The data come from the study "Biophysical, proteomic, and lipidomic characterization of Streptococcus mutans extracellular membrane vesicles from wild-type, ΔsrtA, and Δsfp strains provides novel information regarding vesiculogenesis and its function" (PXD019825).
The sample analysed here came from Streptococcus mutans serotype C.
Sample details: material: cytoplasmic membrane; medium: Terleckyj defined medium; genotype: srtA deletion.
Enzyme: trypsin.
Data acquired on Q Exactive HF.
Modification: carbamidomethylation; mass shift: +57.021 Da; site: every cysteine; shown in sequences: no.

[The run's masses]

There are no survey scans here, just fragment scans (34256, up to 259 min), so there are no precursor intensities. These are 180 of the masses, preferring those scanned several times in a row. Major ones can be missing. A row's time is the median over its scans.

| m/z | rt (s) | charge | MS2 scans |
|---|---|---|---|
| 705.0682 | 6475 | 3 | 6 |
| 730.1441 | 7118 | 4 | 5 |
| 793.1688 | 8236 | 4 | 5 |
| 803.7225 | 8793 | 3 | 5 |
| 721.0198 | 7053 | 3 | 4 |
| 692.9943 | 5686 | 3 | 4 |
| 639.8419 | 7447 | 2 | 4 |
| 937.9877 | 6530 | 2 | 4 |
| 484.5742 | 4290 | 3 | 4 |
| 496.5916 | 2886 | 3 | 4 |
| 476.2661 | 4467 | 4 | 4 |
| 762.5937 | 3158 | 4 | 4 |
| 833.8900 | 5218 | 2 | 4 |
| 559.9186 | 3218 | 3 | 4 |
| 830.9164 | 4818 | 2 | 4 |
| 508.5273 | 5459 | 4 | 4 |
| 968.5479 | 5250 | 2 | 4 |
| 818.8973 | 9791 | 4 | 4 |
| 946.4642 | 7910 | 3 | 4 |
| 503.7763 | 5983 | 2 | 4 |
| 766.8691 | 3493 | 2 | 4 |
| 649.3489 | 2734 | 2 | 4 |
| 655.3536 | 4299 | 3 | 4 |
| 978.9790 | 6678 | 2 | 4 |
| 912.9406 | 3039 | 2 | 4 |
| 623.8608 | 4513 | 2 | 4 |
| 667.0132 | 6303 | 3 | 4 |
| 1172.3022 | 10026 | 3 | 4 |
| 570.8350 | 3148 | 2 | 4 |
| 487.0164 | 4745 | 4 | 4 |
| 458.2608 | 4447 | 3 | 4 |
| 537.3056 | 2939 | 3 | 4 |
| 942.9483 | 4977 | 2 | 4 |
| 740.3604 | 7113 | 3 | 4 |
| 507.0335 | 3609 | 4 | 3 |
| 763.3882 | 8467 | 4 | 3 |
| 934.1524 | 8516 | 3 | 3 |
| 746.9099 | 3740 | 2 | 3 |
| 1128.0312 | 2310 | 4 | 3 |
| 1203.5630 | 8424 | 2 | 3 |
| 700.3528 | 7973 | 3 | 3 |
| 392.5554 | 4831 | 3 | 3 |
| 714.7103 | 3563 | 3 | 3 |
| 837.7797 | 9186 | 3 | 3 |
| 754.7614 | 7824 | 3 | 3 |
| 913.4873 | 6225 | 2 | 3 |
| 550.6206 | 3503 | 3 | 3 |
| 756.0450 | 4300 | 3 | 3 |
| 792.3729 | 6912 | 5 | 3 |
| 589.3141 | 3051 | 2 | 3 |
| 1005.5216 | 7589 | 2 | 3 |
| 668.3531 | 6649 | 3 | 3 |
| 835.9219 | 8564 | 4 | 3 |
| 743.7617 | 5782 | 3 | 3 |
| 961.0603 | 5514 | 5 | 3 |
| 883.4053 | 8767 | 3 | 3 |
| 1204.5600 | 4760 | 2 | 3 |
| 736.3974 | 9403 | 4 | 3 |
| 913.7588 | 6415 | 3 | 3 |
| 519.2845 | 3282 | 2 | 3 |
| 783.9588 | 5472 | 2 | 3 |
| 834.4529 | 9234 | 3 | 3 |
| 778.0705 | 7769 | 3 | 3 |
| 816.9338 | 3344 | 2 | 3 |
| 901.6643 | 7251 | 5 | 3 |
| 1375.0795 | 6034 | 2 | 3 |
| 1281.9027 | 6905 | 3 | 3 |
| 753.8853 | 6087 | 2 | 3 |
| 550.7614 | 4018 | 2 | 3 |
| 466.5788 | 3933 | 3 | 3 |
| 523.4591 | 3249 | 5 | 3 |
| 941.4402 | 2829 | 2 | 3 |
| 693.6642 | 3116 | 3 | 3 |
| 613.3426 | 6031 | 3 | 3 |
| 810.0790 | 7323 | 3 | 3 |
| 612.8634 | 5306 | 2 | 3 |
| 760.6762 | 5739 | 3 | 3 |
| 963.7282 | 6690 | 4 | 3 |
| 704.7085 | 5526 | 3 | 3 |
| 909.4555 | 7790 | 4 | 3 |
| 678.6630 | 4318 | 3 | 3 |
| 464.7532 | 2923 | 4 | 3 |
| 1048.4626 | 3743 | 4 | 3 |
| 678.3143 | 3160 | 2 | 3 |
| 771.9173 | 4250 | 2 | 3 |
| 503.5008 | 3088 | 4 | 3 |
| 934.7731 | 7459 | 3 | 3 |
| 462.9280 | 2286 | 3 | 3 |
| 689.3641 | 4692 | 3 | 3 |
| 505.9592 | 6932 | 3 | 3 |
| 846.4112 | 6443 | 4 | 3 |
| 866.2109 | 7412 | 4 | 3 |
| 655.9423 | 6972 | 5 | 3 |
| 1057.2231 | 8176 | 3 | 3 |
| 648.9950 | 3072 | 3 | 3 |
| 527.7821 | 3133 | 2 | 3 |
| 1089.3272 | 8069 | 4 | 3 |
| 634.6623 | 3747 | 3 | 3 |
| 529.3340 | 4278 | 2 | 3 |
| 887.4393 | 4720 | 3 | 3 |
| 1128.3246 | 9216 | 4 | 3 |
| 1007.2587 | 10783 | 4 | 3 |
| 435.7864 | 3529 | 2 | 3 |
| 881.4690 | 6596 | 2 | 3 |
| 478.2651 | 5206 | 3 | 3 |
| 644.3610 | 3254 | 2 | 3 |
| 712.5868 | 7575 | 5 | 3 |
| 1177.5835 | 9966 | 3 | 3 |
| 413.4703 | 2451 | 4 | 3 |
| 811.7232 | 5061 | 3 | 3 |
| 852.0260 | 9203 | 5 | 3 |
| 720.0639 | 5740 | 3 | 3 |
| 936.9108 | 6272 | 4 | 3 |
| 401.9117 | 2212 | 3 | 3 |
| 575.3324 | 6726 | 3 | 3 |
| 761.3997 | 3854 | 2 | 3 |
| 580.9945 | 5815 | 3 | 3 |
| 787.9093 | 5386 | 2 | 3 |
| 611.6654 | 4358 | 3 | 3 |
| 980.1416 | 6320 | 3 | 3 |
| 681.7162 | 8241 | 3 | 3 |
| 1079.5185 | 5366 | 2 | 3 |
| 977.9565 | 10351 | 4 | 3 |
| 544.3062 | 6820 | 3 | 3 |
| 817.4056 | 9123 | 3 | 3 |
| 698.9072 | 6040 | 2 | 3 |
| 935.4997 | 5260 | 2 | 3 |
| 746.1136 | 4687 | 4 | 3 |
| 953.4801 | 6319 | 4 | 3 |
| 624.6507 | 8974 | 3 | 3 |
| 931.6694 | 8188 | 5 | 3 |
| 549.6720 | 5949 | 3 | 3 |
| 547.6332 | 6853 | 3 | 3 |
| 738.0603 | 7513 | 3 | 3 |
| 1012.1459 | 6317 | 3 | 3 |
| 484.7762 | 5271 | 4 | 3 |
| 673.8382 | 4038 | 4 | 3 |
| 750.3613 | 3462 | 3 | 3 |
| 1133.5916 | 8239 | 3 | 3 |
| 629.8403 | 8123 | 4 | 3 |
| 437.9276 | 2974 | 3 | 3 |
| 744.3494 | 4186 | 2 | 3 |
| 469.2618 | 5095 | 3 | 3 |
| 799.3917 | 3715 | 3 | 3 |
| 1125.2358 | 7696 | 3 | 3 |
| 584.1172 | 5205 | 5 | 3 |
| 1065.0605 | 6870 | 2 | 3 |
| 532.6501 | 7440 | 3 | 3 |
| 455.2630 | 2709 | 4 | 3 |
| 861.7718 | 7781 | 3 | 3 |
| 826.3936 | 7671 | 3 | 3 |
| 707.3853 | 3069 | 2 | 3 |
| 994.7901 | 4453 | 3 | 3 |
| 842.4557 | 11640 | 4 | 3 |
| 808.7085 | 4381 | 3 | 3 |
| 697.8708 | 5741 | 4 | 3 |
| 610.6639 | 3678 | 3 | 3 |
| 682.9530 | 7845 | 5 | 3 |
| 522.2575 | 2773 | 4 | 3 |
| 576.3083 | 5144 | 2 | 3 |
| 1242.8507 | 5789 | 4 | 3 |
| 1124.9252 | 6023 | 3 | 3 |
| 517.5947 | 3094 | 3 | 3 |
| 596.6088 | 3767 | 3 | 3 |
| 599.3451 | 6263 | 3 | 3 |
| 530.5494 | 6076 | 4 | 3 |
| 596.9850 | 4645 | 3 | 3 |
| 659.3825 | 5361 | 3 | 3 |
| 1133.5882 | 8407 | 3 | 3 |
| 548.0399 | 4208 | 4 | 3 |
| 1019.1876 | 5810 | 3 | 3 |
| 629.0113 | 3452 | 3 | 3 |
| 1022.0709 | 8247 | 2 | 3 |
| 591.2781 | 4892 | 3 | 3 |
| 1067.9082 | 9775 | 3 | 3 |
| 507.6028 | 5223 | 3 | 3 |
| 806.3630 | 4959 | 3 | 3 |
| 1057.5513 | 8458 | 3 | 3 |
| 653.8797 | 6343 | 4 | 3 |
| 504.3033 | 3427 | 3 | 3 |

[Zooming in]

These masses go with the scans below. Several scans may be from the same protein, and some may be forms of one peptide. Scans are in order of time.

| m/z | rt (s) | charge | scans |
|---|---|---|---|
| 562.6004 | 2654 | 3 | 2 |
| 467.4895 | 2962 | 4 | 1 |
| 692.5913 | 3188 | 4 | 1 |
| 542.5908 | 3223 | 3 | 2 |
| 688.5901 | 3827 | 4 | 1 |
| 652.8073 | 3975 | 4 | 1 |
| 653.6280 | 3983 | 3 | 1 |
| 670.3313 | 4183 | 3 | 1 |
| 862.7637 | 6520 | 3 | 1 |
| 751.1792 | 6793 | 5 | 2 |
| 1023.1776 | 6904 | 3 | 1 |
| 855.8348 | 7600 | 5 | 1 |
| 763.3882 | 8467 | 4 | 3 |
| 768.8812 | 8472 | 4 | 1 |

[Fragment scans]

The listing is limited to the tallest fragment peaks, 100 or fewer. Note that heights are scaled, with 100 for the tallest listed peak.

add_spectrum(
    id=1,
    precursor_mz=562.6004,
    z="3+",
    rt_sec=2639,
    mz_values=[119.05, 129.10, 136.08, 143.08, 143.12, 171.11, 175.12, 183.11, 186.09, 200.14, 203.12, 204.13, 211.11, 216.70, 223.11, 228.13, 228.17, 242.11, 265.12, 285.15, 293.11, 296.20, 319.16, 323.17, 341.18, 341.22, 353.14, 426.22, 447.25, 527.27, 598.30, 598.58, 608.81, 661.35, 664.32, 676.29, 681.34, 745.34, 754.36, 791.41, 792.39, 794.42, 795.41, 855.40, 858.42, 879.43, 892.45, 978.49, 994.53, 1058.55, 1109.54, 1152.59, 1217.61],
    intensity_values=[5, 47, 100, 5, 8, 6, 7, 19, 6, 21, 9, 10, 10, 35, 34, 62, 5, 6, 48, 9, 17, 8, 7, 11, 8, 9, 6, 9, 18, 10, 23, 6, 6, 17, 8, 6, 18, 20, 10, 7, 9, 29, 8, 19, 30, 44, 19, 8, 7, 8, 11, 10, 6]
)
First choice: YEQGVMVSMVDKDGK (confidence 99%)
Fragment assignments:
m/z 136.08: immonium Y
m/z 265.12: a2+
m/z 129.10: y1-H2O+
m/z 879.43: y8+
m/z 447.25: y4+
m/z 661.35: y6+
m/z 293.11: b2+
m/z 1109.54: y10+
m/z 204.13: y2+
m/z 792.39: y7+
m/z 285.15: internal QGV
m/z 978.49: y9+
m/z 319.16: y3+
Probably co-isolated: INLQGTTVLM[+15.9949]ATHNR (3+, m/z 562.30): y1+ 175.12, b2+ 228.13, b3+ 341.22, y3+ 426.22, y6+ 745.34, y7+ 858.42, y9+ 1058.55

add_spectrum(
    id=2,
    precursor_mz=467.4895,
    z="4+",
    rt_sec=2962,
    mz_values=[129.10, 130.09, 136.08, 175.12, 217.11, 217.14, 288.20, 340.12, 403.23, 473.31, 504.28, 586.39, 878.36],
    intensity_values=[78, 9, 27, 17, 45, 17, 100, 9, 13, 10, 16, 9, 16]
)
First choice: LKAYGDGREELMTDIR (confidence 90%)
Fragment assignments:
m/z 288.20: y2+
m/z 136.08: immonium Y
m/z 175.12: y1+
m/z 504.28: y4+
m/z 403.23: y3+

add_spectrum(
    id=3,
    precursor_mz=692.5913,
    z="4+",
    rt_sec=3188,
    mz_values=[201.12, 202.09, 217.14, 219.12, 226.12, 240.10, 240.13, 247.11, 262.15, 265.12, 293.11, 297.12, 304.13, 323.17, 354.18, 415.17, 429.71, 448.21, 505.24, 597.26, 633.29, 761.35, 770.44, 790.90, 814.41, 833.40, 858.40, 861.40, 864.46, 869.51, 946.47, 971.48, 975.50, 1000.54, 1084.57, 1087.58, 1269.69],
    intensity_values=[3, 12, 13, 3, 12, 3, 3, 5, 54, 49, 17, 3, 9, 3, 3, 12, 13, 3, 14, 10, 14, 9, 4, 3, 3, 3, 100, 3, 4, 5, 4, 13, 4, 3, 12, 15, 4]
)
First choice: YEQGVM[+15.9949]VSMVDKDGKLIPQQGADSR (confidence 50%) / YEQGVMVSM[+15.9949]VDKDGKLIPQQGADSR (confidence 40%)
Fragment assignments, taking the likeliest candidate:
m/z 858.40: y8+
m/z 262.15: y2+
m/z 265.12: a2+
m/z 293.11: b2+
m/z 633.29: y6+
m/z 505.24: y5+
m/z 429.71: y8++
m/z 971.48: y9+
m/z 226.12: internal PQ
m/z 1084.57: y10+
m/z 597.26: internal PQQGAD
m/z 761.35: y7+
m/z 304.13: internal GVM[+15.9949]
m/z 247.11: internal VM[+15.9949]
m/z 946.47: b17-H2O++
m/z 1269.69: y12+
m/z 219.12: internal VM[+15.9949]-CO
m/z 448.21: y4+
m/z 833.40: b15-H2O++

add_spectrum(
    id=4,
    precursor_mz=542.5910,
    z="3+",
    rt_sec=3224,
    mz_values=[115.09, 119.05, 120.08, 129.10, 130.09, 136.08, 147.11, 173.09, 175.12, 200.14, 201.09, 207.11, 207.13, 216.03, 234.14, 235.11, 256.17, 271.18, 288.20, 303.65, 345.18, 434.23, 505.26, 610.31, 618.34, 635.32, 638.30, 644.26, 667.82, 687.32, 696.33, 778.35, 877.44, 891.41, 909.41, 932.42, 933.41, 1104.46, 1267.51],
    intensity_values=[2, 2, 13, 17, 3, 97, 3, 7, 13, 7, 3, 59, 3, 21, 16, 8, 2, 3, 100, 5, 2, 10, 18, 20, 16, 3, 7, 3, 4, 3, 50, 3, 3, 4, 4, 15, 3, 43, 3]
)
First choice: AYGDGREELMTDIR (confidence 99%)
Fragment assignments:
m/z 288.20: y2+
m/z 136.08: immonium Y
m/z 207.11: a2+
m/z 696.33: y12++
m/z 610.31: y10++
m/z 175.12: y1+
m/z 235.11: b2+
m/z 667.82: y11++
m/z 635.32: y5+
m/z 271.18: y2-NH3+
m/z 877.44: y7+
m/z 687.32: y12-H2O++

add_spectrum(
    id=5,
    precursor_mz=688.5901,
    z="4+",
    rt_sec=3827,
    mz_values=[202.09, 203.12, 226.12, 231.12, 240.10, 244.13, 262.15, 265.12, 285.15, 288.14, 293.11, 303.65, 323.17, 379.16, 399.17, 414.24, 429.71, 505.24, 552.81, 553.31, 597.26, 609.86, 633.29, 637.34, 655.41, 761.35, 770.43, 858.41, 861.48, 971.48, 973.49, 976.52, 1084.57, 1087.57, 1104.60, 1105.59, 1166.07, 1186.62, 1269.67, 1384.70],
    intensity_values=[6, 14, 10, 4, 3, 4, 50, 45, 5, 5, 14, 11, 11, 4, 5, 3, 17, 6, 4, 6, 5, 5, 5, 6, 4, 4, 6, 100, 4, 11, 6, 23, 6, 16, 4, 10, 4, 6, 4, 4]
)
Against scan 1, the neutral mass is about 1065.55 Da heavier. Shared peaks include that scan's b2+. Shifted by that mass: that scan's y2+ to 1269.67 (y12+ here), y3+ to 1384.70 (y13+ here).
First choice: YEQGVMVSMVDKDGKLIPQQGADSR (confidence 90%)
Fragment assignments:
m/z 858.41: y8+
m/z 262.15: y2+
m/z 265.12: a2+
m/z 429.71: y8++
m/z 293.11: b2+
m/z 203.12: internal VM-CO
m/z 971.48: y9+
m/z 226.12: internal PQ
m/z 505.24: y5+
m/z 1084.57: y10+
m/z 288.14: internal GVM
m/z 597.26: internal PQQGAD
m/z 285.15: internal QGV
m/z 633.29: y6+
m/z 1166.07: y22++
m/z 231.12: internal VM
m/z 1384.70: y13+
m/z 1269.67: y12+
m/z 761.35: y7+
m/z 244.13: internal DK
m/z 414.24: internal DGKL

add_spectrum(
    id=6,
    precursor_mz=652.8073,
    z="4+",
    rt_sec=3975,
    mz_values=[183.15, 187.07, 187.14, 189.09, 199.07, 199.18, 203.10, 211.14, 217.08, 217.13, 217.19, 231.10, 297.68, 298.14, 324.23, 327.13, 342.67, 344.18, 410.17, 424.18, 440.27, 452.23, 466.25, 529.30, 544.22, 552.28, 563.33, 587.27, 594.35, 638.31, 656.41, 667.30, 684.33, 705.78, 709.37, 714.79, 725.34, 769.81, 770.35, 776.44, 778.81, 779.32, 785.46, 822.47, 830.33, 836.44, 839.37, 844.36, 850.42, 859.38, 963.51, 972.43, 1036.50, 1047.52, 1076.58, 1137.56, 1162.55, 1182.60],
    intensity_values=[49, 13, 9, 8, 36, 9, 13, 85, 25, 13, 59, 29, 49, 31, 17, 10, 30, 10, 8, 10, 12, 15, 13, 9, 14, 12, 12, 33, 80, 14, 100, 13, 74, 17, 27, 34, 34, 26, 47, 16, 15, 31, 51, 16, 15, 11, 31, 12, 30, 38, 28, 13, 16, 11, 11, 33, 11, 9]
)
First choice: GLDIDKIM[+15.9949]MHLSDHFNSWNYR (confidence 30%) / GLDIDKIMM[+15.9949]HLSDHFNSWNYR (confidence 30%) / another sequence or form (confidence 40%)
Fragment assignments, taking the likeliest candidate:
m/z 725.34: y5+
m/z 839.37: y6+
m/z 452.23: y3+
m/z 638.31: y4+

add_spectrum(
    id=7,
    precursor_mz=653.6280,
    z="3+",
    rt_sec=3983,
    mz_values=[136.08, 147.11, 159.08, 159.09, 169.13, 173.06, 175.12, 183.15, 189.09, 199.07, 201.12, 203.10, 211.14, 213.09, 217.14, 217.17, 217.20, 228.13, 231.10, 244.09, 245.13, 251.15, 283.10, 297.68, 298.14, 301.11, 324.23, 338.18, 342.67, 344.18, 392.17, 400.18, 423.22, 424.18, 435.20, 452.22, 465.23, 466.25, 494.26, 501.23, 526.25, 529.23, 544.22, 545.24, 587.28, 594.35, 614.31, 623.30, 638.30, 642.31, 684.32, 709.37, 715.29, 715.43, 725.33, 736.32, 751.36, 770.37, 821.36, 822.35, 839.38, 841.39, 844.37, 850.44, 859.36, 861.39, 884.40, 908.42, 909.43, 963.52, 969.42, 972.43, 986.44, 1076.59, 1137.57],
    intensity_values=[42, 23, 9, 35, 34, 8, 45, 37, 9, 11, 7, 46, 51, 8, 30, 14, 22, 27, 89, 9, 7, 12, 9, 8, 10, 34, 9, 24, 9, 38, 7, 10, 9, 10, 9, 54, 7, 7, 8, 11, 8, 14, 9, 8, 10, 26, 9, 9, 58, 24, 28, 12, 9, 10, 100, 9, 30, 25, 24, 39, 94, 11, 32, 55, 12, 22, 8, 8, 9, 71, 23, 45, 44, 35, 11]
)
First choice: IMM[+15.9949]HLSDQFNSWNYR isolated at M+1 (confidence 85%) / IM[+15.9949]MHLSDQFNSWNYR isolated at M+1 (confidence 15%)
Fragment assignments, taking the likeliest candidate:
m/z 725.33: y5+
m/z 839.38: y6+
m/z 638.30: y4+
m/z 452.22: y3+
m/z 175.12: y1+
m/z 972.43: b8+
m/z 986.44: y7+
m/z 136.08: immonium Y
m/z 822.35: y6-NH3+
m/z 159.09: immonium W
m/z 844.37: b7+
m/z 217.14: a2+
m/z 338.18: y2+
m/z 642.31: b5+
m/z 821.36: y6-H2O+
m/z 969.42: y7-NH3+
m/z 529.23: b4+
m/z 251.15: internal HL
m/z 501.23: a4+
m/z 614.31: a5+
m/z 909.43: b8-CH4SO+ iso1
m/z 244.09: internal DQ
m/z 435.20: y3-NH3+
m/z 908.42: b8-CH4SO+
m/z 465.23: b4-CH4SO+
m/z 245.13: b2+
m/z 392.17: b3+
m/z 201.12: internal LS

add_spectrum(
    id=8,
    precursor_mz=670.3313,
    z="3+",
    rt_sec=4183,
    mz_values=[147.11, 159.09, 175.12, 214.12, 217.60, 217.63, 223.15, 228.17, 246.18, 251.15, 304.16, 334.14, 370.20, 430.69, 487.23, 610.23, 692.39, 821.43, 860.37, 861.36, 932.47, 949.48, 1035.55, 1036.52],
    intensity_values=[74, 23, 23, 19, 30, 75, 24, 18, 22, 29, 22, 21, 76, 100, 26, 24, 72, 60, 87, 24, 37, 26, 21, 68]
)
First choice: HIHWDGNLSQEGFEIVK (confidence 99%)
Fragment assignments:
m/z 430.69: b7++
m/z 860.37: b7+
m/z 370.20: b3-H2O+
m/z 147.11: y1+
m/z 692.39: y6+
m/z 1036.52: y9+
m/z 821.43: y7+
m/z 932.47: y8-NH3+
m/z 251.15: b2+
m/z 949.48: y8+
m/z 487.23: b8++
m/z 223.15: a2+
m/z 159.09: immonium W
m/z 246.18: y2+
m/z 334.14: internal EGF
m/z 228.17: y2-H2O+

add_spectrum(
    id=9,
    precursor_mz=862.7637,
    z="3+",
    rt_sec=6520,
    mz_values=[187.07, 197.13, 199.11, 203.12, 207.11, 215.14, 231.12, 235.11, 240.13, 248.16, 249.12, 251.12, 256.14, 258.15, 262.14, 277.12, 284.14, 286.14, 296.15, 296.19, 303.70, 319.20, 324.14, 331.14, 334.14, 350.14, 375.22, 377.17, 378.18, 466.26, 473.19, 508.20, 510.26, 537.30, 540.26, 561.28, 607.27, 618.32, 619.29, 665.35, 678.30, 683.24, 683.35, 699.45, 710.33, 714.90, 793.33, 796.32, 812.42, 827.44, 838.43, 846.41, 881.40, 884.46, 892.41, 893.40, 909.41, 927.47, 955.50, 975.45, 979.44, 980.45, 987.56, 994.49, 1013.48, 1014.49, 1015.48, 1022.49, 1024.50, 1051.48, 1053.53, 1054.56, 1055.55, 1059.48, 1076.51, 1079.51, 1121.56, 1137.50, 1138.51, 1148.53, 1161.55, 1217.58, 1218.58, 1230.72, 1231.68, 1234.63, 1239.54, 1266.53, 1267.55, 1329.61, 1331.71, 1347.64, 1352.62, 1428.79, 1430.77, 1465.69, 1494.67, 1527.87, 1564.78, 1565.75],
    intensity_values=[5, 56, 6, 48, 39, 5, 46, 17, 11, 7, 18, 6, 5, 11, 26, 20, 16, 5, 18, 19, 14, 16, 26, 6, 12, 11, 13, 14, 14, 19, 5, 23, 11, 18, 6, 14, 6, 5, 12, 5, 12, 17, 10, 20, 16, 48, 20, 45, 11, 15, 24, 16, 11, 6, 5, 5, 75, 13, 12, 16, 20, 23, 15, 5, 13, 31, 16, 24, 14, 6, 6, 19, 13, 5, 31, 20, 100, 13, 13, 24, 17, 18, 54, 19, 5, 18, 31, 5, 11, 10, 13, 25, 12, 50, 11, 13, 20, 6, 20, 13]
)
First choice: HWDEDILLGCILPWKAEAYEK (confidence 99%)
Fragment assignments:
m/z 1121.56: y9+
m/z 909.41: b7+
m/z 796.32: b6+
m/z 1239.54: b10+
m/z 324.14: b2+
m/z 838.43: y7+
m/z 1022.49: b8+
m/z 1079.51: b9+
m/z 1564.78: y13+
m/z 296.15: a2+
m/z 1234.63: y10+
m/z 683.24: b5+
m/z 710.33: y6+
m/z 561.28: y9++
m/z 1024.50: y8+
m/z 1465.69: b12+
m/z 1352.62: b11+
m/z 510.26: y4+
m/z 258.15: y2-H2O+
m/z 683.35: internal PWKAEA
m/z 331.14: internal LGC
m/z 540.26: b9++
m/z 994.49: a8+
m/z 665.35: y11-H2O++
m/z 473.19: internal DEDI
Probably co-isolated: SFDTGDSMYNSLESASVDAVMDDK (3+, m/z 862.03): b2+ 235.11, y2+ 262.14, b3+ 350.14, y3+ 377.17, b5+ 508.20, y5+ 607.27, y7+ 793.33, y11+ 1137.50

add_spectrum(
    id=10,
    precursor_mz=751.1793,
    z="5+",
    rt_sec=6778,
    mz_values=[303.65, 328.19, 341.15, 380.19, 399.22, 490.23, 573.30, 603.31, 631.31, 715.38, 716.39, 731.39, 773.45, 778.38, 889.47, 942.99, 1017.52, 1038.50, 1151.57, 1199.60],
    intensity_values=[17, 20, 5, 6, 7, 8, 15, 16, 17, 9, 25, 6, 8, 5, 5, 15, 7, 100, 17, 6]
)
First choice: DVIAAAGYGQAFTHGIGHGIGLDIHEIPYFGNVEGR (confidence 60%) / another sequence or form (confidence 40%)
Fragment assignments:
m/z 1038.50: y9+
m/z 328.19: b3+
m/z 631.31: y6+
m/z 1151.57: y10+
m/z 1017.52: b11+
m/z 399.22: b4+
m/z 380.19: internal IHE
m/z 778.38: y7+

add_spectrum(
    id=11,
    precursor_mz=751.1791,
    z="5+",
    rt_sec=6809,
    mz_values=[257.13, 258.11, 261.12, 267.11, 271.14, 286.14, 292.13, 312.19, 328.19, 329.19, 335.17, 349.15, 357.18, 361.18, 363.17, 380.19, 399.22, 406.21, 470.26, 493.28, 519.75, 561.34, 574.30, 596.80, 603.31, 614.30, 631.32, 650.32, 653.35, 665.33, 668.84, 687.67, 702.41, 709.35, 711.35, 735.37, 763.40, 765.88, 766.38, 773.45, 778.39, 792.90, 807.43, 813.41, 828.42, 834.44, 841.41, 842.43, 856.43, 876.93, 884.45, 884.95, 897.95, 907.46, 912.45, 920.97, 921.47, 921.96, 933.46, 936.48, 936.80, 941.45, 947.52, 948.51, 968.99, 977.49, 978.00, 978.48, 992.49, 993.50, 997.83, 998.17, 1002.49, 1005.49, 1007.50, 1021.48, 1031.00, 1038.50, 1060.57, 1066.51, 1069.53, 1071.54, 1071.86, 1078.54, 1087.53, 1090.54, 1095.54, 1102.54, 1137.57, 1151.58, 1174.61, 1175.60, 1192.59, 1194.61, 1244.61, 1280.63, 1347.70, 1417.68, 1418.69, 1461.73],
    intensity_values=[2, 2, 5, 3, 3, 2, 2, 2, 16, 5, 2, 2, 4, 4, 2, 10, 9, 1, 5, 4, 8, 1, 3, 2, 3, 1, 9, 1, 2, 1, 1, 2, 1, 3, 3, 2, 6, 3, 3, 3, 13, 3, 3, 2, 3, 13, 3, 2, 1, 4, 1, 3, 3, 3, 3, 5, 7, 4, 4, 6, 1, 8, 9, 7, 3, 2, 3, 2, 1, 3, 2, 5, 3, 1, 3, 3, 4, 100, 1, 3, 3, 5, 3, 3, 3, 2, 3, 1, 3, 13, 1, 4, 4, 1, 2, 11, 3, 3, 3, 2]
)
First choice: DVIAAAGYGQAFTHGIGHGIGLDIHEIPYFGNVEGR (confidence 99%)
Fragment assignments:
m/z 1038.50: y9+
m/z 328.19: b3+
m/z 778.39: y7+
m/z 1151.58: y10+
m/z 1280.63: y11+
m/z 380.19: internal IHE
m/z 631.32: y6+
m/z 399.22: b4+
m/z 941.45: y8+
m/z 519.75: y9++
m/z 998.17: y28+++ iso1
m/z 470.26: b5+
m/z 261.12: internal PY
m/z 1175.60: y22++
m/z 493.28: internal IHEI
m/z 361.18: y3+
m/z 1418.69: y12+ iso1
m/z 1021.48: y9-NH3+
m/z 766.38: y13++ iso1
m/z 912.45: b19++
m/z 267.11: internal HE
m/z 993.50: y18++
m/z 1417.68: y12+
m/z 271.14: internal GNV
m/z 574.30: y5+
m/z 709.35: y12++
m/z 765.88: y13++
m/z 968.99: b20++
m/z 349.15: internal YGQ
m/z 292.13: internal AGY
m/z 286.14: internal GLD
m/z 363.17: internal AAGY
m/z 1090.54: y20++
m/z 257.13: internal GQA
m/z 997.83: y28+++
m/z 1102.54: b23-H2O++
m/z 614.30: y6-NH3+
m/z 665.33: b21+++

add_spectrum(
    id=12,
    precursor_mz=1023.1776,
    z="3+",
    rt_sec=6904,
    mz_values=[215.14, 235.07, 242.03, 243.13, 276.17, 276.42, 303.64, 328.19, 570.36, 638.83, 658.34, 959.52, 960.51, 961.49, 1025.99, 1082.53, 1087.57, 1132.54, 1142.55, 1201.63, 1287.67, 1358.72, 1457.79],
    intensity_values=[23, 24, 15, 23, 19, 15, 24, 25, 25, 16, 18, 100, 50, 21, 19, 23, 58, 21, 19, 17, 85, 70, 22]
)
First choice: IESM[+15.9949]VDLVIEADDYVASIQPDKTIETR isolated at M+1 (confidence 90%)
Fragment assignments:
m/z 959.52: y8+
m/z 1287.67: y11+
m/z 1358.72: y12+
m/z 1087.57: y9+
m/z 328.19: internal VDL
m/z 235.07: internal SM[+15.9949]
m/z 1082.53: y19++
m/z 243.13: b2+
m/z 215.14: a2+
m/z 1457.79: y13+
m/z 961.49: y17++
m/z 276.17: y2+
m/z 1025.99: y18++

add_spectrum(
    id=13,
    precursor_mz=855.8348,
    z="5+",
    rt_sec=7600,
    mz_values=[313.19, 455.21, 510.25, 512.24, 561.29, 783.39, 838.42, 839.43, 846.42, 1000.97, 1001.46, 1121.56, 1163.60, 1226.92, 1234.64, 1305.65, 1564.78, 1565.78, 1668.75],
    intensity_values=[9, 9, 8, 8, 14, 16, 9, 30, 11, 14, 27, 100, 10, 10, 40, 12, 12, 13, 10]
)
Compared with scan 9, the neutral mass is about 1688.87 Da heavier. Recurring here: scan 9's y4+, y7+, y9+, y9++, y10+ and y13+.
First choice: ALAQLTPEIDAFYQKHWDEDILLGCILPWKAEAYEK (confidence 60%) / another sequence or form (confidence 40%)
Fragment assignments:
m/z 1121.56: y9+
m/z 1234.64: y10+
m/z 839.43: y14++
m/z 561.29: y9++
m/z 1565.78: y13+ iso1
m/z 1564.78: y13+
m/z 455.21: internal PEID
m/z 838.42: y7+
m/z 313.19: internal LAQ
m/z 510.25: y4+

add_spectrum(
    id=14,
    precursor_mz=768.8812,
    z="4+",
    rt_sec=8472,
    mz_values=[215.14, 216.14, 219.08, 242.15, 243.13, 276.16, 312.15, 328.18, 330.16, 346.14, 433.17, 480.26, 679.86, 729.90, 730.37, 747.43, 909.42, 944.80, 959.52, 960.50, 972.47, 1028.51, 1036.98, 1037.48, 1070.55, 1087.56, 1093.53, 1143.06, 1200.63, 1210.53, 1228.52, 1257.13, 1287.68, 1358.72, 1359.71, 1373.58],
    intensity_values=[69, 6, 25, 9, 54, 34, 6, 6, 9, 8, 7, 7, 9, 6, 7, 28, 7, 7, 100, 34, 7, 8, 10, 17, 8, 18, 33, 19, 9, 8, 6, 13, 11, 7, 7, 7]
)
First choice: IESMVDLVIEADDYVASIQPDKTIETR with a sodium ion in place of a proton (+21.982 Da); the site is not settled (confidence 90%)
Fragment assignments:
m/z 959.52: y8+
m/z 215.14: a2+
m/z 243.13: b2+
m/z 276.16: y2+
m/z 1093.53: y19++
m/z 747.43: y6+
m/z 219.08: internal SM
m/z 1143.06: y20++
m/z 1087.56: y9+
m/z 1037.48: y18++ iso1
m/z 1257.13: y22++
m/z 1287.68: y11+
m/z 1036.98: y18++
m/z 1200.63: b11+
m/z 330.16: b3+
m/z 242.15: internal IQ
m/z 679.86: y12++
m/z 1070.55: y9-NH3+
m/z 346.14: internal MVD
m/z 1358.72: y12+
m/z 972.47: y17++
m/z 480.26: y8++
m/z 433.17: internal SMVD
m/z 328.18: internal VDL
m/z 312.15: b3-H2O+

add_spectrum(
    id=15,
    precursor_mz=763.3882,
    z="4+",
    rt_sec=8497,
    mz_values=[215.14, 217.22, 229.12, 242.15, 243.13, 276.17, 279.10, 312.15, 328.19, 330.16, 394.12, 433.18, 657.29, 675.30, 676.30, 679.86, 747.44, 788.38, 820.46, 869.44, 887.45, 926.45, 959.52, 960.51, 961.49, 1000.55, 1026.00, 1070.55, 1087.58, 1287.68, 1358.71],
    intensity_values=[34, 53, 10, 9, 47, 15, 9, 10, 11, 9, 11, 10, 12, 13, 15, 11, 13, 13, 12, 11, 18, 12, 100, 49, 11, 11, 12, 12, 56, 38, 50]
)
Against scan 14, the neutral mass is about 21.97 Da lighter. Recurring here: that scan's b3+, y2+, y6+, y8+, y9+, y11+, y12+ and y12++. Shifted by that mass, divided by the ion's charge: scan 14's y17++ to 961.49, y18++ to 1026.00.
First choice: IESMVDLVIEADDYVASIQPDKTIETR (confidence 99%)
Fragment assignments:
m/z 959.52: y8+
m/z 1087.58: y9+
m/z 1358.71: y12+
m/z 243.13: b2+
m/z 1287.68: y11+
m/z 215.14: a2+
m/z 887.45: b8+
m/z 276.17: y2+
m/z 788.38: b7+
m/z 747.44: y6+
m/z 675.30: b6+
m/z 1070.55: y9-NH3+
m/z 657.29: b6-H2O+
m/z 1026.00: y18++
m/z 961.49: y17++
m/z 869.44: b8-H2O+
m/z 1000.55: b9+
m/z 394.12: internal DDY
m/z 679.86: y12++
m/z 312.15: b3-H2O+
m/z 229.12: internal DL
m/z 433.18: internal SMVD
m/z 330.16: b3+
m/z 242.15: internal IQ
m/z 279.10: internal DY

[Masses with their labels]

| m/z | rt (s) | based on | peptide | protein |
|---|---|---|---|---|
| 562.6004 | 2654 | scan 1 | YEQGVMVSMVDKDGK | YrdC-like domain-containing protein (Q8DTG7) |
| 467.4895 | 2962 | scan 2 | LKAYGDGREELMTDIR | YrdC-like domain-containing protein (Q8DTG7) |
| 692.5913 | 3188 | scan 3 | YEQGVM[+15.9949]VSMVDKDGKLIPQQGADSR (site uncertain) | YrdC-like domain-containing protein (Q8DTG7) |
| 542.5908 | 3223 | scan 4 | AYGDGREELMTDIR | YrdC-like domain-containing protein (Q8DTG7) |
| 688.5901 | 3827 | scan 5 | YEQGVMVSMVDKDGKLIPQQGADSR | YrdC-like domain-containing protein (Q8DTG7) |
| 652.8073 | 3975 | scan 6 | GLDIDKIM[+15.9949]MHLSDHFNSWNYR (only a guess) | a variant or close relative of YrdC-like domain-containing protein (Q8DTG7), if the peptide is right |
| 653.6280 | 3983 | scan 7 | IMM[+15.9949]HLSDQFNSWNYR isolated at M+1 (site uncertain) | YrdC-like domain-containing protein (Q8DTG7) |
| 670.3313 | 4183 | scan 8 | HIHWDGNLSQEGFEIVK | YrdC-like domain-containing protein (Q8DTG7) |
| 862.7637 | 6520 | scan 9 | HWDEDILLGCILPWKAEAYEK | YrdC-like domain-containing protein (Q8DTG7) |
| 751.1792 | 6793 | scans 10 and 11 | DVIAAAGYGQAFTHGIGHGIGLDIHEIPYFGNVEGR | pepP |
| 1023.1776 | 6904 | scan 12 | IESM[+15.9949]VDLVIEADDYVASIQPDKTIETR isolated at M+1 | YrdC-like domain-containing protein (Q8DTG7) |
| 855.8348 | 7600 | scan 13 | ALAQLTPEIDAFYQKHWDEDILLGCILPWKAEAYEK (uncertain) | YrdC-like domain-containing protein (Q8DTG7), if the peptide is right |
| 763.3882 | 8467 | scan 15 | IESMVDLVIEADDYVASIQPDKTIETR | YrdC-like domain-containing protein (Q8DTG7) |
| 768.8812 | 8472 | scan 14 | IESMVDLVIEADDYVASIQPDKTIETR with a sodium ion in place of a proton (+21.982 Da); the site is not settled | YrdC-like domain-containing protein (Q8DTG7) |

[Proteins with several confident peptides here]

- Scans 1, 2, 3, 4, 5, 7, 8, 9, 12, 14 and 15: 8 peptides of YrdC-like domain-containing protein (SMU_1377c, Q8DTG7). These scans cover residues 4-20, 86-122, 173-224 and 242-256 of its 261 residues. Scans 6 and 13 may belong here too.